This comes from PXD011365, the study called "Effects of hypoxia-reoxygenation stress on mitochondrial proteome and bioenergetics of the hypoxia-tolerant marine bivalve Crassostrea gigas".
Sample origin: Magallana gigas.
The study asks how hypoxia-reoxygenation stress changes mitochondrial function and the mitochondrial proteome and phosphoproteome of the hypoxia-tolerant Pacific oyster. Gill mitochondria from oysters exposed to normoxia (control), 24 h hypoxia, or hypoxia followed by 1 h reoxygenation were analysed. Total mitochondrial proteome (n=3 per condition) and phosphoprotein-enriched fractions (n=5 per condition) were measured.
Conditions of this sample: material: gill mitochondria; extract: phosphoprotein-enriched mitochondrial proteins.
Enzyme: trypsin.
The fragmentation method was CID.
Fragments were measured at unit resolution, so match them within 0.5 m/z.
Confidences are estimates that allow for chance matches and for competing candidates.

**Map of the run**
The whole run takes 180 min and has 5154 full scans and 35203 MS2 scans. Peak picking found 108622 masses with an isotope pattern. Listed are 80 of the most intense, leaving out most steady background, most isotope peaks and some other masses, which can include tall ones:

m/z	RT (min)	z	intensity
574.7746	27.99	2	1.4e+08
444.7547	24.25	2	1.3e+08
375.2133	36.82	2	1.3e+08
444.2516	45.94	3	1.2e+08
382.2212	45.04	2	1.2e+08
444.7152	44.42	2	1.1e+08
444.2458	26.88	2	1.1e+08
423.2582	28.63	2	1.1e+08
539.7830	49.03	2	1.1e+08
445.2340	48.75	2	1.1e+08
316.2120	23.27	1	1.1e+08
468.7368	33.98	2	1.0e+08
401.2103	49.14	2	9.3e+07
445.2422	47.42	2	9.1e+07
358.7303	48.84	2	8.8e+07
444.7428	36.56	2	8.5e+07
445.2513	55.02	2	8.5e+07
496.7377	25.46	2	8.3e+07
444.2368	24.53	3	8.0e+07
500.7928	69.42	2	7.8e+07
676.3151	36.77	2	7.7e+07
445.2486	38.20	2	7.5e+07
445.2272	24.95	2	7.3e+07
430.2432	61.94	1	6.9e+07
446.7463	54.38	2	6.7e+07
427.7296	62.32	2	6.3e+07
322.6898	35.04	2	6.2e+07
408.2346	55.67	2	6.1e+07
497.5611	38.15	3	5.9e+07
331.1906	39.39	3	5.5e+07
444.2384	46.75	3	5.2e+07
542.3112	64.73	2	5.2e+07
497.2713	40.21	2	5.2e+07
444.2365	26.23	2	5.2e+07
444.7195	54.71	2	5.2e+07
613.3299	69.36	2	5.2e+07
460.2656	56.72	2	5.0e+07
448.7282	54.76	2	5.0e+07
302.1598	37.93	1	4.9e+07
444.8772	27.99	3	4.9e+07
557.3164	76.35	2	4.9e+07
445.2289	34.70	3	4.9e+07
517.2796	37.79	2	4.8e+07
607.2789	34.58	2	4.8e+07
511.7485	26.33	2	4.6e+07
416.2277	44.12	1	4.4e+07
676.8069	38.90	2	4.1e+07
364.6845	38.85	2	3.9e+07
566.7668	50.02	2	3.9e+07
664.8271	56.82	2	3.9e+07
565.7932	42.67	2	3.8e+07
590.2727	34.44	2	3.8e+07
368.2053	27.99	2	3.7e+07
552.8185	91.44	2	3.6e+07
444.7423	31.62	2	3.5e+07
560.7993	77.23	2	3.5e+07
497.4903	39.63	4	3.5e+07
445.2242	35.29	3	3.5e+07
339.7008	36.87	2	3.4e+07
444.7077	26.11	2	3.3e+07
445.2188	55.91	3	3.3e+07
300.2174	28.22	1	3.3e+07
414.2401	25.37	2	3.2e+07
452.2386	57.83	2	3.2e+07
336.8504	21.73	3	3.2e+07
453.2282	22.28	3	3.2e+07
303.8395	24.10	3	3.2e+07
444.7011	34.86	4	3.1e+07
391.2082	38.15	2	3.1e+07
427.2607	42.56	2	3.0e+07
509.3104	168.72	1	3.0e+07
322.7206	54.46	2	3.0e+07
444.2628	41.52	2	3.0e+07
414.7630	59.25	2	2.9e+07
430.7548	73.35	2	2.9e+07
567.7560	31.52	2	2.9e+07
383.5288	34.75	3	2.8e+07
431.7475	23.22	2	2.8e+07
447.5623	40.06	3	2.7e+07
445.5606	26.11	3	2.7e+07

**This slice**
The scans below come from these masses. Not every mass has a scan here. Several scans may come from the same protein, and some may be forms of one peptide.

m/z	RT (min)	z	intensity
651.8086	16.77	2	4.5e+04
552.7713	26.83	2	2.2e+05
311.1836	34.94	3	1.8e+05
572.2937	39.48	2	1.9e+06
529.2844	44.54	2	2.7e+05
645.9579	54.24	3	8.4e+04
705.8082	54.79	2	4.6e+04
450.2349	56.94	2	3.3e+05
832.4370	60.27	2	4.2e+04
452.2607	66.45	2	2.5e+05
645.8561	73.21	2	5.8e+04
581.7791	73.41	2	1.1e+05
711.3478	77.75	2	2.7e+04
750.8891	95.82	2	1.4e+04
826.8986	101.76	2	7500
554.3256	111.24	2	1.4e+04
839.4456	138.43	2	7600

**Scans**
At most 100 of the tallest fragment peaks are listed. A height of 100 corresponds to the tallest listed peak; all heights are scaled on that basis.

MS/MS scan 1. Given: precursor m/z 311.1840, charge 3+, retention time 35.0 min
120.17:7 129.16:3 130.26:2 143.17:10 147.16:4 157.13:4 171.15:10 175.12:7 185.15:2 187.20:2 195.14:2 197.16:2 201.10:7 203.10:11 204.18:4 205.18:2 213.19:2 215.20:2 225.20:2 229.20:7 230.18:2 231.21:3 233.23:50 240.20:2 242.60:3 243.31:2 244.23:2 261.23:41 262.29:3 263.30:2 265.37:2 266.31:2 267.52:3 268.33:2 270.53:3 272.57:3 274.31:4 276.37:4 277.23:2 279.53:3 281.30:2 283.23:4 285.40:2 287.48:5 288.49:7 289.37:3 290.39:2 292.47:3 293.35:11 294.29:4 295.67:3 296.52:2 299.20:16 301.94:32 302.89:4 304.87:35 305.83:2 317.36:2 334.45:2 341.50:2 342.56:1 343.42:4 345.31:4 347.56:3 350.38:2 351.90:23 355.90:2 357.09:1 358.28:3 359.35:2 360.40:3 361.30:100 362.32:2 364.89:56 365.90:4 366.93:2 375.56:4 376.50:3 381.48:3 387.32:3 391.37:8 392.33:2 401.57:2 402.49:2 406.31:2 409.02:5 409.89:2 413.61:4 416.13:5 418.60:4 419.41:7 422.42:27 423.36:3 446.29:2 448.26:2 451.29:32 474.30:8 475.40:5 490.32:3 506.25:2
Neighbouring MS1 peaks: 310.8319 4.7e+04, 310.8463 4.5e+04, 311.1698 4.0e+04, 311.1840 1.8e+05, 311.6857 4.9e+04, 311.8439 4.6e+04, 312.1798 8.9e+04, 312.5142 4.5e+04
Identified fragments:
- b3, 361.30
- b4, 474.30
- b2, 201.10
- y1, 175.12
- y3, 345.31
- b3 iso1, 362.32
Best candidate: SLC[Carbamidomethyl]LLGLR - 25%

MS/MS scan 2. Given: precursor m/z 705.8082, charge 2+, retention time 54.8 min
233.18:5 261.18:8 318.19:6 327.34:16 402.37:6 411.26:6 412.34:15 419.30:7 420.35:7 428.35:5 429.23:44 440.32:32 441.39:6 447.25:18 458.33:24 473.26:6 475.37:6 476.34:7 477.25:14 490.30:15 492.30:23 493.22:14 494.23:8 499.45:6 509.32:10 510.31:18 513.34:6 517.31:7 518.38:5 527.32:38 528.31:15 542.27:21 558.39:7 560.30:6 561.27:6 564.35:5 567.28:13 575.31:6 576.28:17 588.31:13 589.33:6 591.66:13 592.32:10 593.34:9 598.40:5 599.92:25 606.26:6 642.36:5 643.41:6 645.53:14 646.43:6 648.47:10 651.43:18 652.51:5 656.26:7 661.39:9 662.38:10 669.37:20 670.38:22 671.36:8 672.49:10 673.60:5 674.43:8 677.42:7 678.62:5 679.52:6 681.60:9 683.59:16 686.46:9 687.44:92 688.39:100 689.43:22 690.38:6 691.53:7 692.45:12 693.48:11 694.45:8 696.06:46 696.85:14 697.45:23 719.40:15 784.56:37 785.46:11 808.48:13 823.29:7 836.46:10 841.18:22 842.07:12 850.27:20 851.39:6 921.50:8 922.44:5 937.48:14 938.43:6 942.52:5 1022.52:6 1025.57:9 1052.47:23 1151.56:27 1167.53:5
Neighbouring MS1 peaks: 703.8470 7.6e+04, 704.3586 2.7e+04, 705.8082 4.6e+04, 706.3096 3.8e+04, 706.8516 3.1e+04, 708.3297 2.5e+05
Identified fragments:
- y7, 850.27
- b4, 490.30
- y6, 719.40
- y5, 588.31
- b6, 692.45
- y8, 921.50
- b7, 823.29
- y4, 517.31
- y7 iso1, 851.39
- y5 iso1, 589.33
- y9, 1022.52
- y3, 402.37
- y8 iso1, 922.44
Best candidate: VEC[Carbamidomethyl]TAMMADQVR - 90%

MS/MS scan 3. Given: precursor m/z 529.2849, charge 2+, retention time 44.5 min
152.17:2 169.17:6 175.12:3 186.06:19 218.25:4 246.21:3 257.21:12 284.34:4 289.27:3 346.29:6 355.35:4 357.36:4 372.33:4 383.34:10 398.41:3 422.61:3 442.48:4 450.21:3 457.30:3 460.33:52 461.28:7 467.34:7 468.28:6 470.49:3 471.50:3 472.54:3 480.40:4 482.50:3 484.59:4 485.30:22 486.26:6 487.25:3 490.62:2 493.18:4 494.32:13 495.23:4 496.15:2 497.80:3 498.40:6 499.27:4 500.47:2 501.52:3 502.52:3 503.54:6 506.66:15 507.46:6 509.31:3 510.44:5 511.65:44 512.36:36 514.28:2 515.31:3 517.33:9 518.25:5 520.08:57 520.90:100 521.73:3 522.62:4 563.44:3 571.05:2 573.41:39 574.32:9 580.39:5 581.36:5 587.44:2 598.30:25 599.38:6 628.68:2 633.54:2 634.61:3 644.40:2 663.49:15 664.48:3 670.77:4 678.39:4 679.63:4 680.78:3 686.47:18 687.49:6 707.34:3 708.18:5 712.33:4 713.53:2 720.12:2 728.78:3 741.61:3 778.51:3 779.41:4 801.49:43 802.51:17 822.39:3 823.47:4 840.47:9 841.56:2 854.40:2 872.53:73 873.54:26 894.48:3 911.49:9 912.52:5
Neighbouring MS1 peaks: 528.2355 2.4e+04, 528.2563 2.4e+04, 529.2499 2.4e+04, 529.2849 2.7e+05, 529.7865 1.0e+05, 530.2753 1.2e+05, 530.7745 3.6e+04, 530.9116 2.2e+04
Identified fragments:
- y8, 872.53
- parent-H2O++, 520.08
- y4, 460.33
- y7, 801.49
- y5, 573.41
- y8 iso1, 873.54
- b6, 598.30
- b5, 485.30
- b2, 186.06
- y6, 686.47
- y7 iso1, 802.51
- b3, 257.21
- b8, 840.47
- b9, 911.49
- y5 iso1, 574.32
- y4 iso1, 461.28
- b5-H2O, 467.34
- b6 iso1, 599.38
- y3, 346.29
- y6 iso1, 687.49
- b5 iso1, 486.26
- b2-NH3, 169.17
- b6-NH3, 581.36
- b6-H2O, 580.39
- b9 iso1, 912.52
- b8-NH3, 823.47
- b7, 712.33
- y2, 218.25
- b9-NH3, 894.48
- b7 iso1, 713.53
- b8 iso1, 841.56
Best candidate: GQADLLNQAK - 99%

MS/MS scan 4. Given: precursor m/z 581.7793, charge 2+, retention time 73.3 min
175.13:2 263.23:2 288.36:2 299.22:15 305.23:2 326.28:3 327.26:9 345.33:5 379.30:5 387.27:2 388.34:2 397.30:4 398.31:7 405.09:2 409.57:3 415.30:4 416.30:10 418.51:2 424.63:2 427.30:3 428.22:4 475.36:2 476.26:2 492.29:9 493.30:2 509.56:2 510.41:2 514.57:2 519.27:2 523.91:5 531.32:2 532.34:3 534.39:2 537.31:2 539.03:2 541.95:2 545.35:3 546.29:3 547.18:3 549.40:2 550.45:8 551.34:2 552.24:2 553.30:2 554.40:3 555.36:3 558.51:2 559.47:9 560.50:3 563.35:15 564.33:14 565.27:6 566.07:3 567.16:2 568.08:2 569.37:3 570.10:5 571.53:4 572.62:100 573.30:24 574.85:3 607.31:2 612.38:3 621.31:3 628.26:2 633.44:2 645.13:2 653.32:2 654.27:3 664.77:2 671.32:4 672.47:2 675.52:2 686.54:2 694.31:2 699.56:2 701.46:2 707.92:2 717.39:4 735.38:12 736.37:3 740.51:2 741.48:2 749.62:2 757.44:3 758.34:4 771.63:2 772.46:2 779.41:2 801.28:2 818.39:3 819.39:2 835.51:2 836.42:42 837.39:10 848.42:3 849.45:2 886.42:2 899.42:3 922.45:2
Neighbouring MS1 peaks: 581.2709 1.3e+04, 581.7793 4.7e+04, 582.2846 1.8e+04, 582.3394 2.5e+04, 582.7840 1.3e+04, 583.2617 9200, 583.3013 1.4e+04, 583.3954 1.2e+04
Identified fragments:
- parent-H2O++, 572.62
- y7, 836.42
- a2, 299.22
- y6, 735.38
- y7 iso1, 837.39
- b2 or y3-H2O, 327.26
- y4, 492.29
- y3, 345.33
- y6-H2O, 717.39
- b5, 671.32
- b3, 428.22
- b5-NH3, 654.27
- y6 iso1, 736.37
- y5, 621.31
- b6, 818.39
- y2, 288.36
- b5 iso1, 672.47
- y4 iso1, 493.30
Best candidate: YYTNEFGIR - 99%

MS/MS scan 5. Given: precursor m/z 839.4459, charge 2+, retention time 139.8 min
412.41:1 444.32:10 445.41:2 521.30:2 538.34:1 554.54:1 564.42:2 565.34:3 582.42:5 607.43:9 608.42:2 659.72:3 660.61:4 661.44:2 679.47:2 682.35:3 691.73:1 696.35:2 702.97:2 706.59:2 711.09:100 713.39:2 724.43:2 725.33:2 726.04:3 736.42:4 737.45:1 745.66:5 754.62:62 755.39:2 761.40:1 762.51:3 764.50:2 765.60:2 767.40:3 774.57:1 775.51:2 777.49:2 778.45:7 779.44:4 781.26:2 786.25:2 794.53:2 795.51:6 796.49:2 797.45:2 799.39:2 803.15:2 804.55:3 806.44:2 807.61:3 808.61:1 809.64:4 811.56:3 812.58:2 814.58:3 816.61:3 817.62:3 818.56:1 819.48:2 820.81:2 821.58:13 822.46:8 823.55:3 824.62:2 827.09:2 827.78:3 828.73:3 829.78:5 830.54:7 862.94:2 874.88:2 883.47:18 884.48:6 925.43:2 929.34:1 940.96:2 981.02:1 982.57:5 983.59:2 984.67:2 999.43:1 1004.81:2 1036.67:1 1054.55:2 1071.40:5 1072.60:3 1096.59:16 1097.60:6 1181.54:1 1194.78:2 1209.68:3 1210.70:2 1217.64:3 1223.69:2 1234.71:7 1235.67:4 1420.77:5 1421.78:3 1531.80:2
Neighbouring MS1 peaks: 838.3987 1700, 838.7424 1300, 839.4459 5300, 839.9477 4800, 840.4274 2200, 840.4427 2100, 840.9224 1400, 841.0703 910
Identified fragments: none
Best candidate: no peptide assigned

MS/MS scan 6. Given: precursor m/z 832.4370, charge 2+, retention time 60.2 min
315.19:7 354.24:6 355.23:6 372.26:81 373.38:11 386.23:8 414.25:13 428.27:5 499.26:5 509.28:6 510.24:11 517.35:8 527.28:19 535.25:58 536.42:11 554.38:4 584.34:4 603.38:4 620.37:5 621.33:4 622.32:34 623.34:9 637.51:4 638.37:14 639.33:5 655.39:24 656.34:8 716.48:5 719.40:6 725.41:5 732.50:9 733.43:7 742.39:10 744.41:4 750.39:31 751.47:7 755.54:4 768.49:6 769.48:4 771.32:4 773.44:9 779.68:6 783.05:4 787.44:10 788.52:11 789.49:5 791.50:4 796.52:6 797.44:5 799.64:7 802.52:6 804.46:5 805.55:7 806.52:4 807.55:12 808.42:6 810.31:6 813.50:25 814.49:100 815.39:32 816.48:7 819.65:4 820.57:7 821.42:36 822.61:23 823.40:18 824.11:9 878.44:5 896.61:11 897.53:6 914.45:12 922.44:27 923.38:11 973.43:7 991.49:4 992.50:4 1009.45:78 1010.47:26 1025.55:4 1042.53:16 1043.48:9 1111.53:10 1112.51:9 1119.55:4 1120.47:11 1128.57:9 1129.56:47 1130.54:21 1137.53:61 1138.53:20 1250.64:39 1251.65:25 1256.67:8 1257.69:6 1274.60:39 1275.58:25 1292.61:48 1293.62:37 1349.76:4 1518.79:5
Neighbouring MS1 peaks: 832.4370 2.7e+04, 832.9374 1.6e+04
Identified fragments:
- y3, 372.26
- y9, 1009.45
- y10, 1137.53
- y4, 535.25
- b12, 1292.61
- b11, 1129.56
- y11, 1250.64
- b12-H2O, 1274.60
- b12 iso1, 1293.62
- y7, 821.42
- y5, 622.32
- y6, 750.39
- y8, 922.44
- y9 iso1, 1010.47
- y11 iso1, 1251.65
- b6, 655.39
- y7 iso1, 822.61
- b11 iso1, 1130.54
- y10 iso1, 1138.53
- b5, 527.28
- b10, 1042.53
- b6-NH3, 638.37
- b4, 414.25
- b9, 914.45
- y8 iso1, 923.38
- y4 iso1, 536.42
- y10-NH3, 1120.47
- y3 iso1, 373.38
- b5-NH3, 510.24
- b7, 742.39
- b11-H2O, 1111.53
- b10 iso1, 1043.48
- y13++, 732.50
- y5 iso1, 623.34
- a4, 386.23
- b6 iso1, 656.34
- y6 iso1, 751.47
- b3, 315.19
- b5-H2O, 509.28
- y3-H2O, 354.24
- y7-NH3, 804.46
- a5, 499.26
- b7-NH3, 725.41
- b6-NH3 iso1, 639.33
- y9-H2O, 991.49
- y12, 1349.76
- y14++, 783.05
- b10-NH3, 1025.55
- y10-H2O, 1119.55
Best candidate: VTNVLQSTAQSYPQK - 99%

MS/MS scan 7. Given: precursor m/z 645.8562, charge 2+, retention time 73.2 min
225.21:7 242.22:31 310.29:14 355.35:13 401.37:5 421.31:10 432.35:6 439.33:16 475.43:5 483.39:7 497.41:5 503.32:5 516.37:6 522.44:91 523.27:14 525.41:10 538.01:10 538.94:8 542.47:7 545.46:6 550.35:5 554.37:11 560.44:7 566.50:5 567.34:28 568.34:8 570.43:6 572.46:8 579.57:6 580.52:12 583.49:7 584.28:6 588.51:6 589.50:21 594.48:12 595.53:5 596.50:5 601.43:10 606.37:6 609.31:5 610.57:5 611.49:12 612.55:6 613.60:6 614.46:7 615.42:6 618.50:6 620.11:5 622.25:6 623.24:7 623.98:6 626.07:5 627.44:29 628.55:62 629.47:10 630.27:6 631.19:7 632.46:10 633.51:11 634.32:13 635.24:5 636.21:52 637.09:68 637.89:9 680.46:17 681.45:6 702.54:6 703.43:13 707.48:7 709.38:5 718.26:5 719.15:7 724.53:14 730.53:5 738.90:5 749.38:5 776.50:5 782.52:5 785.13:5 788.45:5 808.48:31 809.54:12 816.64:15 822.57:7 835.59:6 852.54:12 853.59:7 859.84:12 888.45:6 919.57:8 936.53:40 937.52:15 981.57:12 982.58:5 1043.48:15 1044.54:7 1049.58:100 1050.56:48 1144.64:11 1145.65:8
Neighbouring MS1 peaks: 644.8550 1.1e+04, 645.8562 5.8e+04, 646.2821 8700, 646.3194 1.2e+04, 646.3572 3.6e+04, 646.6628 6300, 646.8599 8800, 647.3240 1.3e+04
Identified fragments:
- y8, 1049.58
- parent-H2O++, 637.09
- y8 iso1, 1050.56
- y7, 936.53
- b2, 242.22
- y6, 808.48
- y4, 567.34
- y9++, 589.50
- y5, 680.46
- y3, 439.33
- y7 iso1, 937.52
- b6, 724.53
- y2, 310.29
- b3, 355.35
- b5-NH3, 594.48
- b7, 852.54
- b8, 981.57
- y9-H2O++, 580.52
- y6 iso1, 809.54
- b5, 611.49
- b9, 1144.64
- y8++, 525.41
- y3-H2O, 421.31
- b9 iso1, 1145.65
- y7-NH3, 919.57
- y4 iso1, 568.34
- b4, 483.39
- b6-NH3, 707.48
- b7 iso1, 853.59
- b2-NH3, 225.21
- y5 iso1, 681.45
- b7-NH3, 835.59
- b5 iso1, 612.55
- b5-NH3 iso1, 595.53
- y4-NH3, 550.35
- b8 iso1, 982.58
Best candidate: IQLQQLQEYK - 99%

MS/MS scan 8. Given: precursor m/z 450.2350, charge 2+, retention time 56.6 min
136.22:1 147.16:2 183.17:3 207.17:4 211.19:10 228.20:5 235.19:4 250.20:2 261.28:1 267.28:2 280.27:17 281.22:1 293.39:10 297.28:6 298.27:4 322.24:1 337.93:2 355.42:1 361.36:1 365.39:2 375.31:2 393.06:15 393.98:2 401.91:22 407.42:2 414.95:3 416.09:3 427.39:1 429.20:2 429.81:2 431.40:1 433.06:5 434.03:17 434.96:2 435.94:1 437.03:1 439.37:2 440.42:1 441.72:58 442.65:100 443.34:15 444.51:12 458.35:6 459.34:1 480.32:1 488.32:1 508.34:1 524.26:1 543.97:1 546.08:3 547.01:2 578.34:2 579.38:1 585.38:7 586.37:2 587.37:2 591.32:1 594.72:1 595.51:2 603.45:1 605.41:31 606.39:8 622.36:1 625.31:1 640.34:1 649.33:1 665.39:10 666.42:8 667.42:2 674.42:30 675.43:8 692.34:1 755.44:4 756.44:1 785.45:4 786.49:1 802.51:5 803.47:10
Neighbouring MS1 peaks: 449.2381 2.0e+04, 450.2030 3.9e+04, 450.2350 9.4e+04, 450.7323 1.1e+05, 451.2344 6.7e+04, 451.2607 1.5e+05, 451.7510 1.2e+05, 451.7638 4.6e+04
Identified fragments: none
Best candidate: unassigned

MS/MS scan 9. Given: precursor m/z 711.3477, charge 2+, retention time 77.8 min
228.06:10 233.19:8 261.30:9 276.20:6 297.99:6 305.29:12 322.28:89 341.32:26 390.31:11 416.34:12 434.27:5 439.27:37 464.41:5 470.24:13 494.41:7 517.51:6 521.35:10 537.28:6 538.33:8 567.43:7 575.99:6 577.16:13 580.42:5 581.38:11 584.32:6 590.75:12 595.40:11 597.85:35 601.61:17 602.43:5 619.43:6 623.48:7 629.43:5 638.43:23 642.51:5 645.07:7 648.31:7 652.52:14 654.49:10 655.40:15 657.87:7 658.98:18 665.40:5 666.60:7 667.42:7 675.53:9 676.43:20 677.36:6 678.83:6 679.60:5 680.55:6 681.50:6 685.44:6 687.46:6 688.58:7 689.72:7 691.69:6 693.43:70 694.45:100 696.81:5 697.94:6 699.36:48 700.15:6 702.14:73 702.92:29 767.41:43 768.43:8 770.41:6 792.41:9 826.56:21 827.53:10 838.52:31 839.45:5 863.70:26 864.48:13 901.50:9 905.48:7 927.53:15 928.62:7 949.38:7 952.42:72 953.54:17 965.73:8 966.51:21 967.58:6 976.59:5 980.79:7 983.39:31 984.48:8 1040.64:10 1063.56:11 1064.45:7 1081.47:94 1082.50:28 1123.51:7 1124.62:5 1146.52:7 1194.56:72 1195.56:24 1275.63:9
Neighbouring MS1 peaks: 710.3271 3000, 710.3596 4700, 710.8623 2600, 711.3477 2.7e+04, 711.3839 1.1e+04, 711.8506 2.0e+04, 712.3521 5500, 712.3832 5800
Identified fragments:
- y9, 1081.47
- parent-H2O++, 702.14
- y10, 1194.56
- y8, 952.42
- y6, 767.41
- y3, 439.27
- y10++, 597.85
- y7, 838.52
- b9, 983.39
- y9 iso1, 1082.50
- b3, 341.32
- y10 iso1, 1195.56
- b6-NH3, 638.43
- b9-NH3, 966.51
- y8 iso1, 953.54
- b6, 655.40
- b4, 470.24
- y9-H2O, 1063.56
- b2, 228.06
- y11++, 654.49
- y4-NH3, 521.35
- b11, 1275.63
- b9 iso1, 984.48
- y4, 538.33
- y6 iso1, 768.43
- b10, 1146.52
- b5-NH3, 567.43
- b7, 770.41
- y2, 276.20
- b5, 584.32
- b9-NH3 iso1, 967.58
- y7 iso1, 839.45
Best candidate: NLLENADNVYEK - 99%

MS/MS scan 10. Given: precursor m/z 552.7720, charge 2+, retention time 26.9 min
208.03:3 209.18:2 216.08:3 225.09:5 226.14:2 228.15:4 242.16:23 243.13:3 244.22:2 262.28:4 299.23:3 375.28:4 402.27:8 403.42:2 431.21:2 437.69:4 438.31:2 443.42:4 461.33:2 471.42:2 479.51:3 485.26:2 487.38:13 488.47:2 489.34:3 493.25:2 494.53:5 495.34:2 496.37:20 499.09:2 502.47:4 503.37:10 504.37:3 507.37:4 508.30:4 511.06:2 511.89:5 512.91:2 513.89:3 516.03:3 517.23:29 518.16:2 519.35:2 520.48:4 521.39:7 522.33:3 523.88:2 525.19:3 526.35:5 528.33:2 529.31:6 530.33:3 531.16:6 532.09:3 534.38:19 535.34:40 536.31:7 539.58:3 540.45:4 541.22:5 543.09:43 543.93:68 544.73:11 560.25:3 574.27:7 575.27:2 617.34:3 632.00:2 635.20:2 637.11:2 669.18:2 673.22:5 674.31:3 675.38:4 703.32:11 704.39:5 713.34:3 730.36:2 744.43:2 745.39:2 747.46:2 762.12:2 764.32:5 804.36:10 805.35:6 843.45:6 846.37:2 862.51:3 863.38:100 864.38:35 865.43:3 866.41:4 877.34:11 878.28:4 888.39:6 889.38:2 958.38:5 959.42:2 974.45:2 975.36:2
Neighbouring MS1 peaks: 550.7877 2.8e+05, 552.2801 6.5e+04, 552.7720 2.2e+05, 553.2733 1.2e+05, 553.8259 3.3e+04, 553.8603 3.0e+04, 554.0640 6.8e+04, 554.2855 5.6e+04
Identified fragments:
- y7, 863.38
- parent-H2O++, 543.93
- y7 iso1, 864.38
- b2, 242.16
- y8++, 496.37
- y8-H2O++, 487.38
- y6, 703.32
- y4, 503.37
- b3, 402.27
- b4, 531.16
- b7, 843.45
- b2-NH3, 225.09
- y6 iso1, 704.39
- b8, 958.38
- y3, 375.28
- y4 iso1, 504.37
- b4 iso1, 532.09
- y8-NH3, 974.45
- y7-NH3, 846.37
- b6, 730.36
- b3 iso1, 403.42
- b8 iso1, 959.42
- y4-H2O, 485.26
Best candidate: IQC[Carbamidomethyl]EAQLDK - 99%

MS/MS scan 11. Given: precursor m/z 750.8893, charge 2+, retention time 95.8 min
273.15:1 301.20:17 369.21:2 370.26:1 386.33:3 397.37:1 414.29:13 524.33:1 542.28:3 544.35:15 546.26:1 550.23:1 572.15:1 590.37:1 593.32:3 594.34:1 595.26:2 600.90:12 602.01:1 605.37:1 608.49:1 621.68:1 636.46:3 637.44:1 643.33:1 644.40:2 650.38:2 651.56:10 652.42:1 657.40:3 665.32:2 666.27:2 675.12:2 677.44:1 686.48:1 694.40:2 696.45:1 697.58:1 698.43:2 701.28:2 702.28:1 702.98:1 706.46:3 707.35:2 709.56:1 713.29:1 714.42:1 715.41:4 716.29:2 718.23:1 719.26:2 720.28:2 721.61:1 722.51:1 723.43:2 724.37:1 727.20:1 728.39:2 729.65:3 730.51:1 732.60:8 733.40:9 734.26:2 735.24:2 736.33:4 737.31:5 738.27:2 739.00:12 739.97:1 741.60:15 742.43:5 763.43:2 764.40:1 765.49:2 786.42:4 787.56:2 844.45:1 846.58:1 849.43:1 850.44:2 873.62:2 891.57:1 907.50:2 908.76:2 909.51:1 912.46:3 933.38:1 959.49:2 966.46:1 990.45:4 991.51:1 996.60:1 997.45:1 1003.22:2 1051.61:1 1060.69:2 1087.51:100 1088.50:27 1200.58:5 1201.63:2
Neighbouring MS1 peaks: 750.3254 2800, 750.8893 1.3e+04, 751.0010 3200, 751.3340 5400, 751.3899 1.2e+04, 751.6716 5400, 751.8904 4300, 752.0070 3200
Identified fragments:
- y10, 1087.51
- y10 iso1, 1088.50
- b3, 301.20
- y10++, 544.35
- parent-H2O++, 741.60
- b4, 414.29
- y11++, 600.90
- y11, 1200.58
- y7, 786.42
- b7, 715.41
- y9, 990.45
- y5, 542.28
- y6, 657.40
- a4, 386.33
- y12++, 650.38
- b9, 959.49
- y7 iso1, 787.56
- y11 iso1, 1201.63
- b7 iso1, 716.29
- y9 iso1, 991.51
Best candidate: SNVLPGFEDPNALK - 99%

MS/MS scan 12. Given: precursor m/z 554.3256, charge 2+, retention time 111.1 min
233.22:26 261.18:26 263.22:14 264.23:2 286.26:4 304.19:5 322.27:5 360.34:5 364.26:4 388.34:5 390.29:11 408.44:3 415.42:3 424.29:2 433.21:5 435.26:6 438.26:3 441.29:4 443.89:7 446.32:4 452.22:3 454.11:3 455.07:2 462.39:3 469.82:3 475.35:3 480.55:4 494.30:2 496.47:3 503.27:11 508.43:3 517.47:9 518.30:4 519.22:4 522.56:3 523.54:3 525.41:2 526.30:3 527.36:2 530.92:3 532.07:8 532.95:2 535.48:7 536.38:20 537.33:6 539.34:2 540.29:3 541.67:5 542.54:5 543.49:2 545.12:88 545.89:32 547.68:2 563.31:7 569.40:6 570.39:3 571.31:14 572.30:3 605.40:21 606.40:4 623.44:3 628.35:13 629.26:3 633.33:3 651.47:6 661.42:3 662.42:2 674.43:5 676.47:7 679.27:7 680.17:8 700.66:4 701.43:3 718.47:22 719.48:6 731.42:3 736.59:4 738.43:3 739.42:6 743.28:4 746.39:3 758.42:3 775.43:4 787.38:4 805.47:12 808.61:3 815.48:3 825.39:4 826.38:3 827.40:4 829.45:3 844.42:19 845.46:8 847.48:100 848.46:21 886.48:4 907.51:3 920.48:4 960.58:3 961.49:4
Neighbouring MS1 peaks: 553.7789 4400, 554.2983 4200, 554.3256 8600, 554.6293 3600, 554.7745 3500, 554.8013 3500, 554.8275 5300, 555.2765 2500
Identified fragments:
- y7, 847.48
- parent-H2O++, 545.12
- a2, 233.22
- b2, 261.18
- y6, 718.47
- y7 iso1, 848.46
- y5, 605.40
- b7-H2O, 844.42
- b4, 503.27
- b3, 390.29
- b7-H2O iso1, 845.46
- y6 iso1, 719.48
- b8, 961.49
- y5 iso1, 606.40
- y7-H2O, 829.45
- y8, 960.58
- y4, 508.43
Best candidate: FLELPYVVK - 85%

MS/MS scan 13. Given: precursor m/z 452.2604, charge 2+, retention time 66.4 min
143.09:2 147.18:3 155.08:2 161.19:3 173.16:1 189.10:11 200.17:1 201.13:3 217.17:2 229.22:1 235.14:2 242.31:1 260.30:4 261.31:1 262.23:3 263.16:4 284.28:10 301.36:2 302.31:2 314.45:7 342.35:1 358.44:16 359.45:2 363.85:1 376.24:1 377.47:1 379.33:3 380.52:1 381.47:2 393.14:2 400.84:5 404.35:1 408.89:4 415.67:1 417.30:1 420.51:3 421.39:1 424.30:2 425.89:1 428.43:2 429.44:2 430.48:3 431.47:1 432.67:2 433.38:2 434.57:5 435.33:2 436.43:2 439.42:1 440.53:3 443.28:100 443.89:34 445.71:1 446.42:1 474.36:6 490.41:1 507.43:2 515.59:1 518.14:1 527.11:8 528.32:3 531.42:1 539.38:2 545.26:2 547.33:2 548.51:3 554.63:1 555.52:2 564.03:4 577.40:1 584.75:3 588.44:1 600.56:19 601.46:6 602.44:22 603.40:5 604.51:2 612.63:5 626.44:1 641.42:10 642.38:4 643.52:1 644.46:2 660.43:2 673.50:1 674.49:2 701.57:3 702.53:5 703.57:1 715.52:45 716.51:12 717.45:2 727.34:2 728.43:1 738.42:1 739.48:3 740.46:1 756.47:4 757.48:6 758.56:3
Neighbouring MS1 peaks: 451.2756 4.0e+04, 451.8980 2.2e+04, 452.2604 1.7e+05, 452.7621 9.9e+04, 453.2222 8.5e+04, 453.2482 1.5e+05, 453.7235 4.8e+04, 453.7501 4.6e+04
Identified fragments:
- parent-H2O++, 443.28
- y6, 715.52
- y5, 602.44
- y6++, 358.44
- y6 iso1, 716.51
- b2, 189.10
- b3-H2O, 284.28
- b7, 757.48
- y4, 474.36
- y5 iso1, 603.40
- y2, 260.30
- y1, 147.18
- a2, 161.19
- b7-H2O, 739.48
- b7 iso1, 758.56
- b3, 302.31
- b6, 644.46
- b5, 545.26
Best candidate: STIQDVLK - 99%

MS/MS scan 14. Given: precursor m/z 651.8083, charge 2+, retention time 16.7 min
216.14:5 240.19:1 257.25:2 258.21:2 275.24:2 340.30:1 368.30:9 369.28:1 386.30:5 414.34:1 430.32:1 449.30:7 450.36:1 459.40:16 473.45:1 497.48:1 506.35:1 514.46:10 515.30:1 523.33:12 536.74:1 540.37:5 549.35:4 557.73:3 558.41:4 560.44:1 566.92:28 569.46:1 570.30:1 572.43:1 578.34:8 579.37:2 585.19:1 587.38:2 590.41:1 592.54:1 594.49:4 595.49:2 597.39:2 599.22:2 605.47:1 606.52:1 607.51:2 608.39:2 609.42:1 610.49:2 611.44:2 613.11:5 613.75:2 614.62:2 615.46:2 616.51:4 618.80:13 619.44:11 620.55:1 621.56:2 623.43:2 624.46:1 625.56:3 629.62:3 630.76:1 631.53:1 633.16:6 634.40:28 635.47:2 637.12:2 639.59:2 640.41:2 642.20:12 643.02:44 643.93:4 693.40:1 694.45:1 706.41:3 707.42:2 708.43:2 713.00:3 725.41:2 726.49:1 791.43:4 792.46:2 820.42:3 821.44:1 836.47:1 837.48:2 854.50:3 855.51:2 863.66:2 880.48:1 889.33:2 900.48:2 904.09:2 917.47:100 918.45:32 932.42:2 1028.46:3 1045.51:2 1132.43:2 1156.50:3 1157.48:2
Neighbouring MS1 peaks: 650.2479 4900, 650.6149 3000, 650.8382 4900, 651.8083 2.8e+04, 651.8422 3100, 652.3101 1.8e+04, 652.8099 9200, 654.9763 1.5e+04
Identified fragments:
- y7, 917.47
- parent-H2O++, 643.02
- y7 iso1, 918.45
- y9++, 566.92
- y7++, 459.40
- y8++, 523.33
- y8-H2O++, 514.46
- b4-H2O, 368.30
- y4, 578.34
- y3, 449.30
- b4, 386.30
- b8, 854.50
- y6, 820.42
- y5, 706.41
- b10, 1156.50
- b8-NH3, 837.48
- y7-NH3, 900.48
- y8, 1045.51
- b7, 725.41
- b8 iso1, 855.51
- b10 iso1, 1157.48
- y3 iso1, 450.36
- y6 iso1, 821.44
Best candidate: GLSQPNQEC[Propionamide]QK - 90%

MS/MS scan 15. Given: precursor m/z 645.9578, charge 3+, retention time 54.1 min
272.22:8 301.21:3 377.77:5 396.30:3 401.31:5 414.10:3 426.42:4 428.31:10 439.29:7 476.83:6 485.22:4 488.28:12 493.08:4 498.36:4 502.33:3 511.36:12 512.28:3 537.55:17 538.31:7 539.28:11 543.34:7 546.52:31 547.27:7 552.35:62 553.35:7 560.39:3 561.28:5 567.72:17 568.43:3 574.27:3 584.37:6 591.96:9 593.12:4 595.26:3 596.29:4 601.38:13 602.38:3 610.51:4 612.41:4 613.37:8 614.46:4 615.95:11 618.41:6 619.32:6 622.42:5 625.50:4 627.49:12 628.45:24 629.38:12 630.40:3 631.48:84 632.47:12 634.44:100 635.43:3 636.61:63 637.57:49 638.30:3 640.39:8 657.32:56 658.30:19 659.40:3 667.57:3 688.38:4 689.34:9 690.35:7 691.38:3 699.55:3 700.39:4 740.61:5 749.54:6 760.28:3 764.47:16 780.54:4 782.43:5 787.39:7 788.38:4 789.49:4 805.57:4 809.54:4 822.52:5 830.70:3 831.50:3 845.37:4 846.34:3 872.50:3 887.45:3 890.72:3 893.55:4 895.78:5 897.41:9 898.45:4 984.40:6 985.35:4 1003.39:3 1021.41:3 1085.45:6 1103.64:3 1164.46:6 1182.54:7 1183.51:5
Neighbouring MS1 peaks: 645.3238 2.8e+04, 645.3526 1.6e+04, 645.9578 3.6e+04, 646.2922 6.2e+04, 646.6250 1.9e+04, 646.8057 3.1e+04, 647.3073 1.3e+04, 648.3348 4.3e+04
Identified fragments:
- y11-H2O++, 631.48
- b5, 657.32
- b5 iso1, 658.30
- y6-H2O, 764.47
- b9-H2O++, 511.36
- y10++, 591.96
- y7, 897.41
- y3, 439.29
- y10, 1182.54
- y8, 984.40
- y9, 1085.45
- y6, 782.43
- y10 iso1, 1183.51
- y8 iso1, 985.35
- y7 iso1, 898.45
- b2, 301.21
Best candidate: HYIENPPTSDDEVYEK - 99%

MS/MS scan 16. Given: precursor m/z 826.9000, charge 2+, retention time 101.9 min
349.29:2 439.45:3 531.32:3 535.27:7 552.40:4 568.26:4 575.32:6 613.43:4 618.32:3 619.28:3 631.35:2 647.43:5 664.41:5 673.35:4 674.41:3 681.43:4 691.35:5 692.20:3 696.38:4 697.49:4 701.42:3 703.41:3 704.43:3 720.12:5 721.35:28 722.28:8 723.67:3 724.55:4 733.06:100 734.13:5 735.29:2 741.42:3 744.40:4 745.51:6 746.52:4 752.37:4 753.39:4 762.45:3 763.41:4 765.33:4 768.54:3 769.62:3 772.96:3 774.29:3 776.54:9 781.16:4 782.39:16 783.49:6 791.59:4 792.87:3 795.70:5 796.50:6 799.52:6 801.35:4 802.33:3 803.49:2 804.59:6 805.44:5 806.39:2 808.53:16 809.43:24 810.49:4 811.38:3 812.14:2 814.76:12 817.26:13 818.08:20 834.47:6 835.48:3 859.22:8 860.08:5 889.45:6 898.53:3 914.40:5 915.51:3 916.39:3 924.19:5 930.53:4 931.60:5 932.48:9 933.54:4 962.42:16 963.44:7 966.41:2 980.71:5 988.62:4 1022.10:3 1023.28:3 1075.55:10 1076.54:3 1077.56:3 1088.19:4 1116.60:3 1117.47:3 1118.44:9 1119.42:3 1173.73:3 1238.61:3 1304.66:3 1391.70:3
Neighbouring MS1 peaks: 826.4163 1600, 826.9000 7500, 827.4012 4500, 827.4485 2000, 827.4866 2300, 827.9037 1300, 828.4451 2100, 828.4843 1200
Identified fragments:
- y12++, 733.06
- y6, 721.35
- parent-H2O++, 818.08
- y8, 962.42
- y9, 1075.55
- b8, 932.48
- y13++, 776.54
- b10, 1118.44
- y6 iso1, 722.28
- y8 iso1, 963.44
- y4, 535.27
- y7, 834.47
- b6, 691.35
- b8-H2O, 914.40
- y5, 664.41
- b8 iso1, 933.54
- b7-H2O, 801.35
- b6-H2O, 673.35
- b10 iso1, 1119.42
- y9 iso1, 1076.54
- b12, 1391.70
- y7 iso1, 835.48
- b6 iso1, 692.20
- y10, 1238.61
- b11, 1304.66
- y3, 349.29
Best candidate: TSPEYIQIGEWSSR - 99%

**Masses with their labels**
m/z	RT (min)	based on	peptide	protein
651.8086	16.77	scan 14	GLSQPNQEC[Propionamide]QK	AP-2 complex subunit alpha (K1QAB1)
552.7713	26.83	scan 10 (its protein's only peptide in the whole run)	IQC[Carbamidomethyl]EAQLDK	von Willebrand factor D and EGF domain-containing protein (K1RSH8) (rests on one peptide)
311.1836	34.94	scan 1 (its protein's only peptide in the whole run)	SLC[Carbamidomethyl]LLGLR (only a guess)	Uncharacterized protein (K1QJ71), if the peptide is right (rests on one peptide)
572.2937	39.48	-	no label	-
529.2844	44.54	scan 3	GQADLLNQAK	Phosphoinositide phospholipase C (K1PZR1)
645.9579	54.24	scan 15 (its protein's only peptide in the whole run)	HYIENPPTSDDEVYEK	Uncharacterized protein (K1RGB3) (rests on one peptide)
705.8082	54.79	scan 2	VEC[Carbamidomethyl]TAMMADQVR	Dynactin subunit 1 (A0A8W8INB7)
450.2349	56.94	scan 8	no label	-
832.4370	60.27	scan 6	VTNVLQSTAQSYPQK	N-terminal EF-hand calcium-binding protein 1 (A0A8W8KGE5)
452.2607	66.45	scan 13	STIQDVLK	AP-2 complex subunit alpha (K1QAB1)
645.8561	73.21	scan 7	IQLQQLQEYK	Dynactin subunit 1 (A0A8W8INB7)
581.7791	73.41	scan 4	YYTNEFGIR	Neurexin-4 (K1Q109)
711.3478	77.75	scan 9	NLLENADNVYEK	Phosphoinositide phospholipase C (K1PZR1)
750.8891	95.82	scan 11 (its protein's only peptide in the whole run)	SNVLPGFEDPNALK	WD repeat-containing protein 63 (A0A8W8NI90) (rests on one peptide)
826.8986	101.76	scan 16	TSPEYIQIGEWSSR	AP-2 complex subunit alpha (K1QAB1)
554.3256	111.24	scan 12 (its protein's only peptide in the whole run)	FLELPYVVK	N(6)-L-threonylcarbamoyladenine synthase (A0A8W8K129) (rests on one peptide)
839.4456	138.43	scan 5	no label	-

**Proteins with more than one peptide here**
- Scans 2 and 7: 2 peptides of Dynactin subunit 1 (A0A8W8INB7, Magallana gigas). These scans cover residues 263-272 and 751-762 of its 811 residues.
- Scans 3 and 9: 2 peptides of Phosphoinositide phospholipase C (CGI_10013004, K1PZR1, Magallana gigas). These scans cover residues 969-980 and 1025-1034 of its 1189 residues.
- Scans 13, 14 and 16: 3 peptides of AP-2 complex subunit alpha (CGI_10019472, K1QAB1, Magallana gigas). These scans cover residues 223-236, 596-603 and 888-898 of its 984 residues.